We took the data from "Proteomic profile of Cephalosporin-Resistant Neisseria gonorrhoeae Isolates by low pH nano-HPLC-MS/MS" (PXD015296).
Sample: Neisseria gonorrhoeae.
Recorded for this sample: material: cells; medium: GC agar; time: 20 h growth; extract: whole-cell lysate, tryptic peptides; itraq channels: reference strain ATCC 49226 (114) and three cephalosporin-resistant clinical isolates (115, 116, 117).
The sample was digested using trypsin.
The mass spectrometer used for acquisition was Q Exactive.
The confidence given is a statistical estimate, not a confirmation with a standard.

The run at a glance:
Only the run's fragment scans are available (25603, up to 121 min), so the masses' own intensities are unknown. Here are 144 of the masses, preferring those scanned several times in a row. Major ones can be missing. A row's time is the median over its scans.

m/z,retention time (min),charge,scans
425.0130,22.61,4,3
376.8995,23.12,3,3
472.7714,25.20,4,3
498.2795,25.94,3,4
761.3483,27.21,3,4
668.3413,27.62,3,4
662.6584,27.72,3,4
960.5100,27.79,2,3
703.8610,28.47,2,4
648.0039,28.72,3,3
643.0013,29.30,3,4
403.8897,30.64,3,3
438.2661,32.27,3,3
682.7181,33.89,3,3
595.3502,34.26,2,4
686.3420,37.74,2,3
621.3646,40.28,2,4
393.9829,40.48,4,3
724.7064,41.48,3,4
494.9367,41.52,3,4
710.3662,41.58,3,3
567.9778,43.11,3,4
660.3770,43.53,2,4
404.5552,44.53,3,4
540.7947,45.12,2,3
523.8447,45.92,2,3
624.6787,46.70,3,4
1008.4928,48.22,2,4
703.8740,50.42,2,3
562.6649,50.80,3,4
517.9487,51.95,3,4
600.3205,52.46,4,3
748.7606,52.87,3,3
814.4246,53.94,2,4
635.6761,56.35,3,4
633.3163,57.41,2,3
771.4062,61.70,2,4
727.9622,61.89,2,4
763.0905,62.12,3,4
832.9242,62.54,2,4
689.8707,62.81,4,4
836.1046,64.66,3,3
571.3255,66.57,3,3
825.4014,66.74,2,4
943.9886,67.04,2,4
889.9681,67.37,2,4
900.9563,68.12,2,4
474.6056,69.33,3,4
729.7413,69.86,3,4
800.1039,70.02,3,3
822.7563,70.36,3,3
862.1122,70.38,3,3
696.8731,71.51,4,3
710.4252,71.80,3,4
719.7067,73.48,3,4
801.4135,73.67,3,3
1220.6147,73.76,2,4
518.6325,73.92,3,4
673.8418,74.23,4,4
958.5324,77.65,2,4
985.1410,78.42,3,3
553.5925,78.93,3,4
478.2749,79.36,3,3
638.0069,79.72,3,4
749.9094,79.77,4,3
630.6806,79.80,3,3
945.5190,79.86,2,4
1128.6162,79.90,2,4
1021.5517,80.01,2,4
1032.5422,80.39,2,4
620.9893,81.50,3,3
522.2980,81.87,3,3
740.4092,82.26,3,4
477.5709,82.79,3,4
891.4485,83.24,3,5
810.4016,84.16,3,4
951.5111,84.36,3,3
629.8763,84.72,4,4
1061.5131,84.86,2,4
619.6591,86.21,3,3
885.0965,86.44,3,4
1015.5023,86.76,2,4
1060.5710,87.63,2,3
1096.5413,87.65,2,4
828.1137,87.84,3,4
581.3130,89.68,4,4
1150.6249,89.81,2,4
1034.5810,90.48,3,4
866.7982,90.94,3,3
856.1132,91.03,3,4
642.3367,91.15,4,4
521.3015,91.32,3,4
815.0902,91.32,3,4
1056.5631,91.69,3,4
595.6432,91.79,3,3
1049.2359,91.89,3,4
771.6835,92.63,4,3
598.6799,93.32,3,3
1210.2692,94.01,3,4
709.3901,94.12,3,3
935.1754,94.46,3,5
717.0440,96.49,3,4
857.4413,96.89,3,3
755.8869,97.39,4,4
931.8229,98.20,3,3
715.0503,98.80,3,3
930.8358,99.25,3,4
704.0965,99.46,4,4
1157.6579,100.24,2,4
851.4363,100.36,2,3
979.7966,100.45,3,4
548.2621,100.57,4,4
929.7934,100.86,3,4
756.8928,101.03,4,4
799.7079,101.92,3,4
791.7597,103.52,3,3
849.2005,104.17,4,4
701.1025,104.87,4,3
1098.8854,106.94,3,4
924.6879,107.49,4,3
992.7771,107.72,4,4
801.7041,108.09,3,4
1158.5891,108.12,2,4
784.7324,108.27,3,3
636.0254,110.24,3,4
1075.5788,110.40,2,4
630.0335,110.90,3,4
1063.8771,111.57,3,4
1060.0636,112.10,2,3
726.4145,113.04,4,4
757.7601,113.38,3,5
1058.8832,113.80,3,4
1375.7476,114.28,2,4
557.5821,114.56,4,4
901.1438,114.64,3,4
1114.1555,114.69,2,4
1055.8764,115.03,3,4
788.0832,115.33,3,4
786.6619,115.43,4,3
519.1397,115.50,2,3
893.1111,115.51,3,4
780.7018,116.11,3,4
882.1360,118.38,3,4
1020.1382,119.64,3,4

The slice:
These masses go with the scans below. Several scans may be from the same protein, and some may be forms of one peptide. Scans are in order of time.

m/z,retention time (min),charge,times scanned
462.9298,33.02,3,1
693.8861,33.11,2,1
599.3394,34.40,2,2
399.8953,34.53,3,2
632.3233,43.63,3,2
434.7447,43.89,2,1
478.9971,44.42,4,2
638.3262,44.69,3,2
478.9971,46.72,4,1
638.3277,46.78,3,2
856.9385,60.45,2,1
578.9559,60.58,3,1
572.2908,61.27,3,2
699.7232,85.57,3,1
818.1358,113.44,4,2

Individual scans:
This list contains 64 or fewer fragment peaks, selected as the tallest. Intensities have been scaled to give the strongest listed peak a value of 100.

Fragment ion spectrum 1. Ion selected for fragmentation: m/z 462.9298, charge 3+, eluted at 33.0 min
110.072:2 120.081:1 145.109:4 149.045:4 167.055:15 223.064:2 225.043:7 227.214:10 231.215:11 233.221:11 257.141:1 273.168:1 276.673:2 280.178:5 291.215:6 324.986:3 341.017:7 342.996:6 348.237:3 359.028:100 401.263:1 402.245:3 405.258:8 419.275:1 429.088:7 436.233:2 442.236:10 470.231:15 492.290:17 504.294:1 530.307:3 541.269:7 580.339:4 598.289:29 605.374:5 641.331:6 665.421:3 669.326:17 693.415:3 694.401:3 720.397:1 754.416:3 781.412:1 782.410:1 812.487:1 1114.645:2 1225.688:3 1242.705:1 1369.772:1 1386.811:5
Candidate: [+144.1021]-MGHAGAIISGGK[+144.1021] 99%
Protein: Succinate--CoA ligase [ADP-forming] subunit alpha (sucD, A0A6L2XK19)
Peak assignments: [(291.215, "y1"), (348.237, "y2"), (405.258, "y3"), (492.290, "y4"), (605.374, "y5"), (470.231, "b3"), (541.269, "b4"), (598.289, "b5"), (669.326, "b6"), (782.410, "b7"), (442.236, "a3"), (641.331, "a6"), (754.416, "a7"), (110.072, "Imm-H"), (145.109, "intact tag")]

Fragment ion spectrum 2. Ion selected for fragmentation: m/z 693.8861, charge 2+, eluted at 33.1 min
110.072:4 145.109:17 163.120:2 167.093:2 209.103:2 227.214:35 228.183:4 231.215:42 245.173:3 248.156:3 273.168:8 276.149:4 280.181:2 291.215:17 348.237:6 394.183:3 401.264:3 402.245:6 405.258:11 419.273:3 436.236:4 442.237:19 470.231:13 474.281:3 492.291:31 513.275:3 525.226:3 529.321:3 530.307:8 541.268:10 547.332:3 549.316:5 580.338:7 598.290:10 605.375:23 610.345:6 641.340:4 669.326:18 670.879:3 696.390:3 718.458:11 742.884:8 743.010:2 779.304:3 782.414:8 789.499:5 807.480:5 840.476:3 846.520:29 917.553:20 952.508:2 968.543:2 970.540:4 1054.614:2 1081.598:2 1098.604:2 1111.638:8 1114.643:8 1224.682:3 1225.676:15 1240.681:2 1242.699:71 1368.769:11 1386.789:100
The same neutral mass as scan 1, at another charge and at about the same time. The peaks in common include that scan's b5, b6, b7, y1, y2, y3, y4 and y5.
Candidate: [+144.1021]-MGHAGAIISGGK[+144.1021] 90%
Protein: Succinate--CoA ligase [ADP-forming] subunit alpha (sucD, A0A6L2XK19)
Peak assignments: [(291.215, "y1"), (348.237, "y2"), (405.258, "y3"), (492.291, "y4"), (605.375, "y5"), (718.458, "y6"), (789.499, "y7"), (846.520, "y8"), (917.553, "y9"), (1054.614, "y10"), (1111.638, "y11"), (276.149, "b1"), (470.231, "b3"), (541.268, "b4"), (598.290, "b5"), (669.326, "b6"), (782.414, "b7"), (474.281, "y4-H2O"), (248.156, "a1"), (442.237, "a3"), (513.275, "a4"), (110.072, "Imm-H"), (145.109, "intact tag")]

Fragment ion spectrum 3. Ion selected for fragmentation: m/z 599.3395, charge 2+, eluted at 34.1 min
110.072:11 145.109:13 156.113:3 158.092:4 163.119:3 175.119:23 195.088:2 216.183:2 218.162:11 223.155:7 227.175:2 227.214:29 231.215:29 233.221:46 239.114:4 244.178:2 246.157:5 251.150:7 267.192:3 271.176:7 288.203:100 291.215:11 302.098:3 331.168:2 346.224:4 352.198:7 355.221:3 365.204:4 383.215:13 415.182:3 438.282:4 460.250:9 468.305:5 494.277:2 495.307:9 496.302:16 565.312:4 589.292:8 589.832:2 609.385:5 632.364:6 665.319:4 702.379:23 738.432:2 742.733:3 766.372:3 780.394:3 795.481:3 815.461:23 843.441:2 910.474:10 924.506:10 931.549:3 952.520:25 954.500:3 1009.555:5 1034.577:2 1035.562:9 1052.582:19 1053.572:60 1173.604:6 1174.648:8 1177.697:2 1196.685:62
Candidate: [+144.1021]-THLIEGDIR 99%
Protein: DNA (cytosine-5-)-methyltransferase (haeIIIM_4, A0A379B2A7)
Peak assignments: [(175.119, "y1"), (288.203, "y2"), (460.250, "y4"), (589.292, "y5"), (702.379, "y6"), (815.461, "y7"), (952.520, "y8"), (246.157, "b1"), (383.215, "b2"), (496.302, "b3"), (609.385, "b4"), (738.432, "b5"), (910.474, "b7"), (158.092, "y1-NH3"), (271.176, "y2-NH3"), (365.204, "b2-H2O"), (218.162, "a1"), (355.221, "a2"), (468.305, "a3"), (223.155, "internal HL-CO"), (227.175, "internal LI"), (251.150, "internal HL"), (302.098, "internal EGD"), (415.182, "internal IEGD"), (110.072, "Imm-H"), (145.109, "intact tag")]

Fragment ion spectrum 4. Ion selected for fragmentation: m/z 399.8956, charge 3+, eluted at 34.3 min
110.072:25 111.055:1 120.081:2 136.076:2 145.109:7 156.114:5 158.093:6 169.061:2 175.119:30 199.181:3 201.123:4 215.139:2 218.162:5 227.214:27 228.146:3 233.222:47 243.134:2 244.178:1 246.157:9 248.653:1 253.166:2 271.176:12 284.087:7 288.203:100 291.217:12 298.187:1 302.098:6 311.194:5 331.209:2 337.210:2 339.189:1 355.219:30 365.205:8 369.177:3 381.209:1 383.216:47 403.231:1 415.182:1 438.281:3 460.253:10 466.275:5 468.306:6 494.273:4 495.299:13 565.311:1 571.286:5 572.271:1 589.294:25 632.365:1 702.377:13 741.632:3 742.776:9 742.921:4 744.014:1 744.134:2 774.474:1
The same neutral mass as scan 3, at another charge and at about the same time. Recurring here: scan 3's b1, b2, y1, y2, y4, y5 and y6.
Candidate: [+144.1021]-THLIEGDIR 99%
Protein: DNA (cytosine-5-)-methyltransferase (haeIIIM_4, A0A379B2A7)
Peak assignments: [(175.119, "y1"), (288.203, "y2"), (403.231, "y3"), (460.253, "y4"), (589.294, "y5"), (702.377, "y6"), (246.157, "b1"), (383.216, "b2"), (248.653, "b3++"), (158.093, "y1-NH3"), (271.176, "y2-NH3"), (571.286, "y5-H2O"), (572.271, "y5-NH3"), (365.205, "b2-H2O"), (218.162, "a1"), (355.219, "a2"), (468.306, "a3"), (215.139, "internal IE-CO"), (243.134, "internal IE"), (284.087, "internal EGD-H2O"), (302.098, "internal EGD"), (415.182, "internal IEGD"), (110.072, "Imm-H"), (145.109, "intact tag")]

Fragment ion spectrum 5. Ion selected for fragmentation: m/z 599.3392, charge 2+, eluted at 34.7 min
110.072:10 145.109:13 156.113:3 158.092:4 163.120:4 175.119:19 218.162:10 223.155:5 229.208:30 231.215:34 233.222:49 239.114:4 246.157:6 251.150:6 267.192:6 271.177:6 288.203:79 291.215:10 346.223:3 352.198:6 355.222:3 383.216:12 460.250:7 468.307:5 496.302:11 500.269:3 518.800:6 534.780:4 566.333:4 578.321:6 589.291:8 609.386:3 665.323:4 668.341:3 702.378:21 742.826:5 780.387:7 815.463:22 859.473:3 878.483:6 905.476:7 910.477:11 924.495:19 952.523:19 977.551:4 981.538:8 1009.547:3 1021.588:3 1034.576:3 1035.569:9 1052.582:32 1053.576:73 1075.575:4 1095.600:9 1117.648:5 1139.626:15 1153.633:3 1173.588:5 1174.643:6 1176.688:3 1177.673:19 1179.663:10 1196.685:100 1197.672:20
The same precursor as scan 3. The peaks in common include scan 3's b7, y1, y2, y4, y5, y6, y7 and y8.
Candidate: [+144.1021]-THLIEGDIR 99%
Protein: DNA (cytosine-5-)-methyltransferase (haeIIIM_4, A0A379B2A7)
Peak assignments: [(175.119, "y1"), (288.203, "y2"), (460.250, "y4"), (589.291, "y5"), (702.378, "y6"), (815.463, "y7"), (952.523, "y8"), (246.157, "b1"), (383.216, "b2"), (496.302, "b3"), (609.386, "b4"), (910.477, "b7"), (158.092, "y1-NH3"), (271.177, "y2-NH3"), (218.162, "a1"), (355.222, "a2"), (468.307, "a3"), (1197.672, "precursor"), (110.072, "Imm-H"), (145.109, "intact tag")]

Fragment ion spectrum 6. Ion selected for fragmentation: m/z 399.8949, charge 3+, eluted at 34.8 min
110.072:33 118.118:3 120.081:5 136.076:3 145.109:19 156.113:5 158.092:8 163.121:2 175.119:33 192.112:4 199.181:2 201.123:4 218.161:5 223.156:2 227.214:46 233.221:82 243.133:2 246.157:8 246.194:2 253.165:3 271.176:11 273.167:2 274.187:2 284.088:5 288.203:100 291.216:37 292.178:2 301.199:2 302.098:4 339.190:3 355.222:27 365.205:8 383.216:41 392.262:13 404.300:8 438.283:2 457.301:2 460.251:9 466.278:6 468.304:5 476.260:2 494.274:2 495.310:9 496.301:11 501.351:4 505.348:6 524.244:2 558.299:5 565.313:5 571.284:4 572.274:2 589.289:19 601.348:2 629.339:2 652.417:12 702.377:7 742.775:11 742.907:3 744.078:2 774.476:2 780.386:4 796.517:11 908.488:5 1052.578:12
The same neutral mass as scan 5, in a different charge state and at about the same time. Recurring here: scan 5's b1, b2, b3, y1, y2, y4, y5 and y6.
Candidate: [+144.1021]-THLIEGDIR 99%
Protein: DNA (cytosine-5-)-methyltransferase (haeIIIM_4, A0A379B2A7)
Peak assignments: [(175.119, "y1"), (288.203, "y2"), (460.251, "y4"), (589.289, "y5"), (702.377, "y6"), (246.157, "b1"), (383.216, "b2"), (192.112, "b2++"), (496.301, "b3"), (158.092, "y1-NH3"), (271.176, "y2-NH3"), (571.284, "y5-H2O"), (365.205, "b2-H2O"), (218.161, "a1"), (355.222, "a2"), (468.304, "a3"), (243.133, "internal IE"), (284.088, "internal EGD-H2O"), (302.098, "internal EGD"), (110.072, "Imm-H"), (145.109, "intact tag")]

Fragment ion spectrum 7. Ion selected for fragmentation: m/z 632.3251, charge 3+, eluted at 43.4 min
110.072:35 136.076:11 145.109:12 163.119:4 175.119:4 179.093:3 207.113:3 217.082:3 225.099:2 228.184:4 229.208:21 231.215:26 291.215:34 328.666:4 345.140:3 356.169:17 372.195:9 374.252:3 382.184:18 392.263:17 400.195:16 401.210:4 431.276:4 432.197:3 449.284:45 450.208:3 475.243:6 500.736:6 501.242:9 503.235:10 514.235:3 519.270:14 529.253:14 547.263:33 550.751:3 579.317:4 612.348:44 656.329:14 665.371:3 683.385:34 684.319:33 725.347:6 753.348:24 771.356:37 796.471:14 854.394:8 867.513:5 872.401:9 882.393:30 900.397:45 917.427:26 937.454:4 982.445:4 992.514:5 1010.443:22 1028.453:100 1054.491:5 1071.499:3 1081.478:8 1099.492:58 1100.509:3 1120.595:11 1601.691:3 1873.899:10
Candidate: [+144.1021]-N[-17.0265]GTFHSEQALAYGTK[+144.1021] 75%; else none of these 25%
Protein: Succinate--CoA ligase [ADP-forming] subunit alpha (sucD, A0A6L2XK19), if the peptide is right
Peak assignments: [(291.215, "y1"), (392.263, "y2"), (449.284, "y3"), (612.348, "y4"), (683.385, "y5"), (796.471, "y6"), (867.513, "y7"), (400.195, "b3"), (547.263, "b4"), (684.319, "b5"), (771.356, "b6"), (900.397, "b7"), (1028.453, "b8"), (1099.492, "b9"), (374.252, "y2-H2O"), (431.276, "y3-H2O"), (665.371, "y5-H2O"), (382.184, "b3-H2O"), (529.253, "b4-H2O"), (753.348, "b6-H2O"), (882.393, "b7-H2O"), (1010.443, "b8-H2O"), (1081.478, "b9-H2O"), (519.270, "a4"), (656.329, "a5"), (872.401, "a7"), (1071.499, "a9"), (217.082, "internal SE"), (225.099, "internal HS"), (345.140, "internal SEQ"), (110.072, "Imm-H"), (136.076, "Imm-Y"), (145.109, "intact tag")]

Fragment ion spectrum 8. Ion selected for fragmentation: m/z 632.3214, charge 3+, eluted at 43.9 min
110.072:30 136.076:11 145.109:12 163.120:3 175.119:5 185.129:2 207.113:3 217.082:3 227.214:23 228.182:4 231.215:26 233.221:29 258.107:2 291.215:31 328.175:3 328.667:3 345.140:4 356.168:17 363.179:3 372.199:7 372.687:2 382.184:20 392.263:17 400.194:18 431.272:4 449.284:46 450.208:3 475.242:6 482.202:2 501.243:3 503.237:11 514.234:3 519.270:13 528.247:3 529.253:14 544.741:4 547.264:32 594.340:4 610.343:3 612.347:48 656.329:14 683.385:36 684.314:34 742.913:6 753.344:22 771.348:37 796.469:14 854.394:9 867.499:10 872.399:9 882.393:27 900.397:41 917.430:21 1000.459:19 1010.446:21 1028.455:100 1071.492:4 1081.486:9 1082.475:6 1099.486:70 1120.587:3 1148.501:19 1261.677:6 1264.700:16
Candidate: [+144.1021]-N[-17.0265]GTFHSEQALAYGTK[+144.1021] 70%; else none of these 30%
Protein: Succinate--CoA ligase [ADP-forming] subunit alpha (sucD, A0A6L2XK19), if the peptide is right
Peak assignments: [(291.215, "y1"), (392.263, "y2"), (449.284, "y3"), (612.347, "y4"), (683.385, "y5"), (796.469, "y6"), (867.499, "y7"), (400.194, "b3"), (547.264, "b4"), (771.348, "b6"), (900.397, "b7"), (1028.455, "b8"), (1099.486, "b9"), (431.272, "y3-H2O"), (594.340, "y4-H2O"), (382.184, "b3-H2O"), (529.253, "b4-H2O"), (753.344, "b6-H2O"), (882.393, "b7-H2O"), (1010.446, "b8-H2O"), (1081.486, "b9-H2O"), (1082.475, "b9-NH3"), (372.199, "a3"), (519.270, "a4"), (872.399, "a7"), (1000.459, "a8"), (1071.492, "a9"), (185.129, "internal AL"), (217.082, "internal SE"), (258.107, "internal EQ"), (345.140, "internal SEQ"), (482.202, "internal HSEQ"), (110.072, "Imm-H"), (136.076, "Imm-Y"), (145.109, "intact tag")]

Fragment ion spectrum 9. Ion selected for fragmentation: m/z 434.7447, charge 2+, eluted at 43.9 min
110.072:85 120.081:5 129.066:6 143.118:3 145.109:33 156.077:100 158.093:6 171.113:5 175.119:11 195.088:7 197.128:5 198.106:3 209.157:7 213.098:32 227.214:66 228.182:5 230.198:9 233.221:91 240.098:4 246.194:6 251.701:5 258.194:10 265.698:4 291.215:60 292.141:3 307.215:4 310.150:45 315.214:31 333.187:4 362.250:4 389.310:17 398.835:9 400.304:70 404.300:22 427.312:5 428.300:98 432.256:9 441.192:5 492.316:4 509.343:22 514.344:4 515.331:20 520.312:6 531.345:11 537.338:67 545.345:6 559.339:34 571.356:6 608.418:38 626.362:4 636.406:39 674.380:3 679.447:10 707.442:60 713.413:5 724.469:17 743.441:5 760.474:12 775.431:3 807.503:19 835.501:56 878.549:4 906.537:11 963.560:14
Candidate: [+144.1021]-IGIMPGH 99%
Protein: Succinate--CoA ligase [ADP-forming] subunit alpha (sucD, A0A6L2XK19)
Peak assignments: [(156.077, "y1"), (213.098, "y2"), (310.150, "y3"), (441.192, "y4"), (258.194, "b1"), (315.214, "b2"), (428.300, "b3"), (559.339, "b4"), (713.413, "b6"), (195.088, "y2-H2O"), (292.141, "y3-H2O"), (230.198, "a1"), (400.304, "a3"), (531.345, "a4"), (110.072, "Imm-H"), (145.109, "intact tag")]

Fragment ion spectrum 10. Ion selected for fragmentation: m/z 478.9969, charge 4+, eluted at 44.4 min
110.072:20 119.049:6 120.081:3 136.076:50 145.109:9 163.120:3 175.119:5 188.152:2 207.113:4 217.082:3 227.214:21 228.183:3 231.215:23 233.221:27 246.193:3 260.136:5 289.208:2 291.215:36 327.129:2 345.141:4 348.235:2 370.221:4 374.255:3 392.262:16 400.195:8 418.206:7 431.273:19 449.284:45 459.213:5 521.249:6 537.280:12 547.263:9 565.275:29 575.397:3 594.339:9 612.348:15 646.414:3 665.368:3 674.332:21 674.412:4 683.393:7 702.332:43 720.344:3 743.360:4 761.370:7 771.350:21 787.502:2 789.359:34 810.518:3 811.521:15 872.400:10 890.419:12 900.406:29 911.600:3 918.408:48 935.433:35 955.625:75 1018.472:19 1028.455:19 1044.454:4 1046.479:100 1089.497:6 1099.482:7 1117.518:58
Candidate: [+144.1021]-N[+0.9840]GTFHSEQALAYGTK[+144.1021] 99%
Protein: Succinate--CoA ligase [ADP-forming] subunit alpha (sucD, A0A6L2XK19)
Peak assignments: [(291.215, "y1"), (392.262, "y2"), (449.284, "y3"), (612.348, "y4"), (683.393, "y5"), (260.136, "b1"), (418.206, "b3"), (565.275, "b4"), (702.332, "b5"), (789.359, "b6"), (918.408, "b7"), (1046.479, "b8"), (374.255, "y2-H2O"), (431.273, "y3-H2O"), (594.339, "y4-H2O"), (665.368, "y5-H2O"), (400.195, "b3-H2O"), (547.263, "b4-H2O"), (771.350, "b6-H2O"), (900.406, "b7-H2O"), (1028.455, "b8-H2O"), (1099.482, "b9-H2O"), (537.280, "a4"), (761.370, "a6"), (890.419, "a7"), (1018.472, "a8"), (217.082, "internal SE"), (327.129, "internal SEQ-H2O"), (345.141, "internal SEQ"), (110.072, "Imm-H"), (120.081, "Imm-F"), (136.076, "Imm-Y"), (145.109, "intact tag")]

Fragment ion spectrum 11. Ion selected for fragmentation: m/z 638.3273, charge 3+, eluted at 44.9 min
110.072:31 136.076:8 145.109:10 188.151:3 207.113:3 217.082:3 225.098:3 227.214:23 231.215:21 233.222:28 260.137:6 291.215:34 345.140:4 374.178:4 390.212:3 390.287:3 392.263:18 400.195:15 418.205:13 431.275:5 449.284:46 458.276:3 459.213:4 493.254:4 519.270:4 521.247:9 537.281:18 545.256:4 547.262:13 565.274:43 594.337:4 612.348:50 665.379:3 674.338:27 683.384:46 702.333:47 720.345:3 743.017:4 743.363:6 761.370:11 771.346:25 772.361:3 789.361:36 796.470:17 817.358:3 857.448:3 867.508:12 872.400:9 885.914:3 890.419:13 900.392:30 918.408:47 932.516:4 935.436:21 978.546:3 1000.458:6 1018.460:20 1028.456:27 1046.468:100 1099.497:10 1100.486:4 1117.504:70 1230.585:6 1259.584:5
Same neutral mass as scan 10, at another charge and at about the same time. The peaks in common include scan 10's b6, b7, b8, y1, y2, y3, y4 and y5.
Candidate: [+144.1021]-N[+0.9840]GTFHSEQALAYGTK[+144.1021] 99%
Protein: Succinate--CoA ligase [ADP-forming] subunit alpha (sucD, A0A6L2XK19)
Peak assignments: [(291.215, "y1"), (392.263, "y2"), (449.284, "y3"), (612.348, "y4"), (683.384, "y5"), (796.470, "y6"), (867.508, "y7"), (260.137, "b1"), (418.205, "b3"), (565.274, "b4"), (702.333, "b5"), (789.361, "b6"), (918.408, "b7"), (1046.468, "b8"), (1117.504, "b9"), (1230.585, "b10"), (431.275, "y3-H2O"), (594.337, "y4-H2O"), (665.379, "y5-H2O"), (978.546, "y8-NH3"), (400.195, "b3-H2O"), (547.262, "b4-H2O"), (900.392, "b7-H2O"), (1028.456, "b8-H2O"), (1099.497, "b9-H2O"), (1100.486, "b9-NH3"), (390.212, "a3"), (537.281, "a4"), (674.338, "a5"), (761.370, "a6"), (890.419, "a7"), (217.082, "internal SE"), (225.098, "internal HS"), (345.140, "internal SEQ"), (110.072, "Imm-H"), (136.076, "Imm-Y"), (145.109, "intact tag")]

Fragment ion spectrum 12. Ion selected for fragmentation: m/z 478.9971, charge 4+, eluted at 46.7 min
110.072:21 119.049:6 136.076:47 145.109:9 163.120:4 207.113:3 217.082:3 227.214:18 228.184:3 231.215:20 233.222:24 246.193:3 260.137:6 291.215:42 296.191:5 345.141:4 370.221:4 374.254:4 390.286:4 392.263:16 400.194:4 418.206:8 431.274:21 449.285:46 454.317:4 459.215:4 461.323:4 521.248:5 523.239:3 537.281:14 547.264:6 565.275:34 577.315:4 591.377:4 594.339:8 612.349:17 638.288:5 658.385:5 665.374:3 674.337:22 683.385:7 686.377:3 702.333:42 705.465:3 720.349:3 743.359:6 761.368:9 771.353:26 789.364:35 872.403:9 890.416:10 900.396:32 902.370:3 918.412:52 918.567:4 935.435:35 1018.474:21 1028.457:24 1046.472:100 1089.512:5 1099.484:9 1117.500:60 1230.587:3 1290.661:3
Same neutral mass as scan 11, at another charge, but 2 min later. Recurring here: scan 11's b8, b9, b10, y1, y2, y3, y4 and y5.
Candidate: [+144.1021]-N[+0.9840]GTFHSEQALAYGTK[+144.1021] 99%
Protein: Succinate--CoA ligase [ADP-forming] subunit alpha (sucD, A0A6L2XK19)
Peak assignments: [(291.215, "y1"), (392.263, "y2"), (449.285, "y3"), (612.349, "y4"), (683.385, "y5"), (260.137, "b1"), (418.206, "b3"), (565.275, "b4"), (702.333, "b5"), (789.364, "b6"), (918.412, "b7"), (1046.472, "b8"), (1117.500, "b9"), (1230.587, "b10"), (374.254, "y2-H2O"), (431.274, "y3-H2O"), (594.339, "y4-H2O"), (665.374, "y5-H2O"), (400.194, "b3-H2O"), (547.264, "b4-H2O"), (771.353, "b6-H2O"), (900.396, "b7-H2O"), (1028.457, "b8-H2O"), (1099.484, "b9-H2O"), (537.281, "a4"), (674.337, "a5"), (761.368, "a6"), (890.416, "a7"), (1018.474, "a8"), (1089.512, "a9"), (217.082, "internal SE"), (345.141, "internal SEQ"), (110.072, "Imm-H"), (136.076, "Imm-Y"), (145.109, "intact tag")]

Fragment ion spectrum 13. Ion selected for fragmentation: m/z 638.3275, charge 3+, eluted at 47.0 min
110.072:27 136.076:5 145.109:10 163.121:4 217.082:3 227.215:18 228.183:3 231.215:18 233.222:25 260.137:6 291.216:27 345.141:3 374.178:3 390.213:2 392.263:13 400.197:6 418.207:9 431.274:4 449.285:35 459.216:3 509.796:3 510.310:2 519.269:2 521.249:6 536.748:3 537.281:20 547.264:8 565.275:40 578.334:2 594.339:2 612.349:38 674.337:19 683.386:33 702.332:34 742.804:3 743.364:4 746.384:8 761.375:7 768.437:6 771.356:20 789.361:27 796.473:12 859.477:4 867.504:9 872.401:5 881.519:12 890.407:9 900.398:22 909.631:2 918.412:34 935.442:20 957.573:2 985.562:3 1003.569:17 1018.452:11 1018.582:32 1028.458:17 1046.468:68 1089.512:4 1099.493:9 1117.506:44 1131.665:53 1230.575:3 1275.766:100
Same precursor as scan 11, but 2 min later. Recurring here: that scan's b9, y1, y2, y3, y4, y5, y6 and y7.
Candidate: [+144.1021]-N[+0.9840]GTFHSEQALAYGTK[+144.1021] 99%
Protein: Succinate--CoA ligase [ADP-forming] subunit alpha (sucD, A0A6L2XK19)
Peak assignments: [(291.216, "y1"), (392.263, "y2"), (449.285, "y3"), (612.349, "y4"), (683.386, "y5"), (796.473, "y6"), (867.504, "y7"), (260.137, "b1"), (418.207, "b3"), (565.275, "b4"), (702.332, "b5"), (789.361, "b6"), (918.412, "b7"), (1046.468, "b8"), (1117.506, "b9"), (431.274, "y3-H2O"), (594.339, "y4-H2O"), (400.197, "b3-H2O"), (547.264, "b4-H2O"), (771.356, "b6-H2O"), (900.398, "b7-H2O"), (1028.458, "b8-H2O"), (1099.493, "b9-H2O"), (390.213, "a3"), (537.281, "a4"), (674.337, "a5"), (761.375, "a6"), (1089.512, "a9"), (217.082, "internal SE"), (345.141, "internal SEQ"), (110.072, "Imm-H"), (136.076, "Imm-Y"), (145.109, "intact tag")]

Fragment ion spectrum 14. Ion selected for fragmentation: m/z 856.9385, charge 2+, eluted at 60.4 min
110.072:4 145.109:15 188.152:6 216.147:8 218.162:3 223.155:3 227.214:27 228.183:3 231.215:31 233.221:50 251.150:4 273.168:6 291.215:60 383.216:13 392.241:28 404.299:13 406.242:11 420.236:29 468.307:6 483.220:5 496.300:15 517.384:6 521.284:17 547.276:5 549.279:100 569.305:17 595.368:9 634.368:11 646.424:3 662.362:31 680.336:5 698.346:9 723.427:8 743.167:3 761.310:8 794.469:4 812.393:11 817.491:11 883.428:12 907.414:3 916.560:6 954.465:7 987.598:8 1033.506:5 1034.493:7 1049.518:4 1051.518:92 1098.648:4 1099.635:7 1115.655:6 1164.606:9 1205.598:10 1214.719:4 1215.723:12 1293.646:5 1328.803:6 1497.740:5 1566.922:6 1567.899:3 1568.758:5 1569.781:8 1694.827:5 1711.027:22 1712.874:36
Candidate: [+144.1021]-AGFEIPAANEYDK[+144.1021] 99%
Protein: DNA (cytosine-5-)-methyltransferase (haeIIIM_4, A0A379B2A7)
Peak assignments: [(291.215, "y1"), (406.242, "y2"), (569.305, "y3"), (698.346, "y4"), (812.393, "y5"), (883.428, "y6"), (954.465, "y7"), (1051.518, "y8"), (1164.606, "y9"), (1293.646, "y10"), (1497.740, "y12"), (216.147, "b1"), (273.168, "b2"), (420.236, "b3"), (549.279, "b4"), (662.362, "b5"), (680.336, "y4-H2O"), (1033.506, "y8-H2O"), (1034.493, "y8-NH3"), (188.152, "a1"), (392.241, "a3"), (521.284, "a4"), (634.368, "a5"), (1712.874, "precursor"), (483.220, "internal PAANE"), (145.109, "intact tag")]
Probably co-isolated: [+144.1021]-THLVQAVGNELLK[+144.1021], charge 2, m/z 855.51; its peaks: b2 383.216, y2 404.299, b3 496.300, y3 517.384, b4 595.368, y4 646.424, b5 723.427, b6 794.469, y6 817.491, y7 916.560, y8 987.598, y9 1115.655, y10 1214.719

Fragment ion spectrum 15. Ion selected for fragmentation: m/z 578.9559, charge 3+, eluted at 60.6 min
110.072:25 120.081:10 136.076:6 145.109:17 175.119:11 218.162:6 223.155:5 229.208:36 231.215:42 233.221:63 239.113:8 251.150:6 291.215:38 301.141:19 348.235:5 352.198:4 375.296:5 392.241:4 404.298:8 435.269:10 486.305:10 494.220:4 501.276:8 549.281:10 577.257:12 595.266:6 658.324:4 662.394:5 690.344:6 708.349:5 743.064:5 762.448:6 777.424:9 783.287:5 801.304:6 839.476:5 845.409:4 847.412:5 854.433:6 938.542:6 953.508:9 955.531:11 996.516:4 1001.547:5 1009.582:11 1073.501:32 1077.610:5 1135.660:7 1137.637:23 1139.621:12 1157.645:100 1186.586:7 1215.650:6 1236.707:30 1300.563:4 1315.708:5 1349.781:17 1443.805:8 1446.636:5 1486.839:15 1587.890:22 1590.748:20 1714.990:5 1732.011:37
Candidate: [+144.1021]-AGFEIPAANEYDK[+144.1021] and a sodium ion in place of a proton (+21.982 Da), position not fixed by the fragments 25%; else none of these 75%
Protein: DNA (cytosine-5-)-methyltransferase (haeIIIM_4, A0A379B2A7), if the peptide is right
Peak assignments: [(291.215, "y1"), (1073.501, "y8"), (1186.586, "y9"), (658.324, "y10++"), (549.281, "b4"), (392.241, "a3"), (120.081, "Imm-F"), (136.076, "Imm-Y"), (145.109, "intact tag")]

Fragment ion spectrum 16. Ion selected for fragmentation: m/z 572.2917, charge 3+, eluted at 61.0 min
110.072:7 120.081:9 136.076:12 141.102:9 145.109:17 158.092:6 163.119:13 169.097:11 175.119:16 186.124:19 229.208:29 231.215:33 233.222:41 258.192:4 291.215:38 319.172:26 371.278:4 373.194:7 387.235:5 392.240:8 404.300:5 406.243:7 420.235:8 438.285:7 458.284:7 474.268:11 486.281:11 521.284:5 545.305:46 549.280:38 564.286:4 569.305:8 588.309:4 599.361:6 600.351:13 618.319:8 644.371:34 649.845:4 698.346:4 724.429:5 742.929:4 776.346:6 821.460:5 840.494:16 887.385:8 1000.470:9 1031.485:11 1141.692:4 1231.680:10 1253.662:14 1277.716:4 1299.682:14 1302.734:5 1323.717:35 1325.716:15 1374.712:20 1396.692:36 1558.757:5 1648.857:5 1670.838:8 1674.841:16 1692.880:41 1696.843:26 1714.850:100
Candidate: [+144.1021]-AGFEIPAAN[+0.9840]EYDK[+144.1021] picked at isotope +1 60%; else none of these 40%
Protein: DNA (cytosine-5-)-methyltransferase (haeIIIM_4, A0A379B2A7), if the peptide is right
Peak assignments: [(291.215, "y1"), (406.243, "y2"), (569.305, "y3"), (698.346, "y4"), (420.235, "b3"), (549.280, "b4"), (392.240, "a3"), (521.284, "a4"), (120.081, "Imm-F"), (136.076, "Imm-Y"), (145.109, "intact tag")]

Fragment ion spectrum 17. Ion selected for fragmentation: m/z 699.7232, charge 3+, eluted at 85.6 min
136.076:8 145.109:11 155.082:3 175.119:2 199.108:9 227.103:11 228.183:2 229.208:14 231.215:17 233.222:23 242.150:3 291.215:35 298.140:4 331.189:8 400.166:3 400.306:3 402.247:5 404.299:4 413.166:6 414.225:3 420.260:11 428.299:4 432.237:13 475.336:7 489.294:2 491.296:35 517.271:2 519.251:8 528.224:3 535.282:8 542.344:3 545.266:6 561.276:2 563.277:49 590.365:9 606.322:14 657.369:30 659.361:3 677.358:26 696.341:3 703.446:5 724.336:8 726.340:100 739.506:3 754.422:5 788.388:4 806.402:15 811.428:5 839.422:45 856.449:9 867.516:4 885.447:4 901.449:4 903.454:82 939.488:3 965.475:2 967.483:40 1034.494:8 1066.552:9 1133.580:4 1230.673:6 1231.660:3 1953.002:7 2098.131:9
Candidate: [+144.1021]-IGIGGDPIPGMNQIDALK[+144.1021] 90%
Protein: Succinate--CoA ligase [ADP-forming] subunit alpha (sucD, A0A6L2XK19)
Peak assignments: [(291.215, "y1"), (404.299, "y2"), (475.336, "y3"), (590.365, "y4"), (703.446, "y5"), (1230.673, "y10"), (428.299, "b3"), (542.344, "b5"), (657.369, "b6"), (754.422, "b7"), (400.306, "a3"), (145.109, "intact tag")]

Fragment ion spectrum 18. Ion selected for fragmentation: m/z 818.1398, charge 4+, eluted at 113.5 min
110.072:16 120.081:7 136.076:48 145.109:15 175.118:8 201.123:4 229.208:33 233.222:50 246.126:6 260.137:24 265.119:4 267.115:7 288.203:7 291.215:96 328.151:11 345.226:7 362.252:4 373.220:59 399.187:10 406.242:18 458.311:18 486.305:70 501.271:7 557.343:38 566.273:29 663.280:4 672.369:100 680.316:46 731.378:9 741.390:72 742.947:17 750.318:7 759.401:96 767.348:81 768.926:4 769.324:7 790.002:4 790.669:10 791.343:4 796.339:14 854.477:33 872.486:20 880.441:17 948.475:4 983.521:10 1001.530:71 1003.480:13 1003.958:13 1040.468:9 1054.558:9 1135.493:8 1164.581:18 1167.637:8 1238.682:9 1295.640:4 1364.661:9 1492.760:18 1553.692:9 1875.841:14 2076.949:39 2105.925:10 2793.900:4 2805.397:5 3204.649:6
Candidate: no reliable match

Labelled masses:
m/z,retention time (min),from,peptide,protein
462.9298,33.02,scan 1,[+144.1021]-MGHAGAIISGGK[+144.1021],sucD
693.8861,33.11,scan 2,[+144.1021]-MGHAGAIISGGK[+144.1021],sucD
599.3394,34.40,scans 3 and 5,[+144.1021]-THLIEGDIR,DNA (cytosine-5-)-methyltransferase (A0A379B2A7)
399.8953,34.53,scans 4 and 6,[+144.1021]-THLIEGDIR,DNA (cytosine-5-)-methyltransferase (A0A379B2A7)
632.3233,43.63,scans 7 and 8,[+144.1021]-N[-17.0265]GTFHSEQALAYGTK[+144.1021] (uncertain),"sucD, if the peptide is right"
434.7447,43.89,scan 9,[+144.1021]-IGIMPGH,sucD
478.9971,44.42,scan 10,[+144.1021]-N[+0.9840]GTFHSEQALAYGTK[+144.1021],sucD
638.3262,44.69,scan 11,[+144.1021]-N[+0.9840]GTFHSEQALAYGTK[+144.1021],sucD
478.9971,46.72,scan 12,[+144.1021]-N[+0.9840]GTFHSEQALAYGTK[+144.1021],sucD
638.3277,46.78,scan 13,[+144.1021]-N[+0.9840]GTFHSEQALAYGTK[+144.1021],sucD
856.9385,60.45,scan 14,[+144.1021]-AGFEIPAANEYDK[+144.1021],DNA (cytosine-5-)-methyltransferase (A0A379B2A7)
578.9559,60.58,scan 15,"[+144.1021]-AGFEIPAANEYDK[+144.1021] and a sodium ion in place of a proton (+21.982 Da), position not fixed by the fragments (only a guess)","DNA (cytosine-5-)-methyltransferase (A0A379B2A7), if the peptide is right"
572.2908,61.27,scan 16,[+144.1021]-AGFEIPAAN[+0.9840]EYDK[+144.1021] picked at isotope +1 (uncertain),"DNA (cytosine-5-)-methyltransferase (A0A379B2A7), if the peptide is right"
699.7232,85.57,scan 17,[+144.1021]-IGIGGDPIPGMNQIDALK[+144.1021],sucD
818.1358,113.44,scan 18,no label,-

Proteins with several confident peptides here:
- Scans 1, 2, 9, 10, 11, 12, 13 and 17: 4 peptides of Succinate--CoA ligase [ADP-forming] subunit alpha (sucD, A0A6L2XK19). These scans cover residues 20-34, 137-143, 178-195 and 247-258 of its 296 residues. Scans 7 and 8 may belong here too.
- Scans 3, 4, 5, 6 and 14: 2 peptides of DNA (cytosine-5-)-methyltransferase (haeIIIM_4, A0A379B2A7). These scans cover residues 15-27 and 40-48 of its 123 residues. Scans 15 and 16 may belong here too.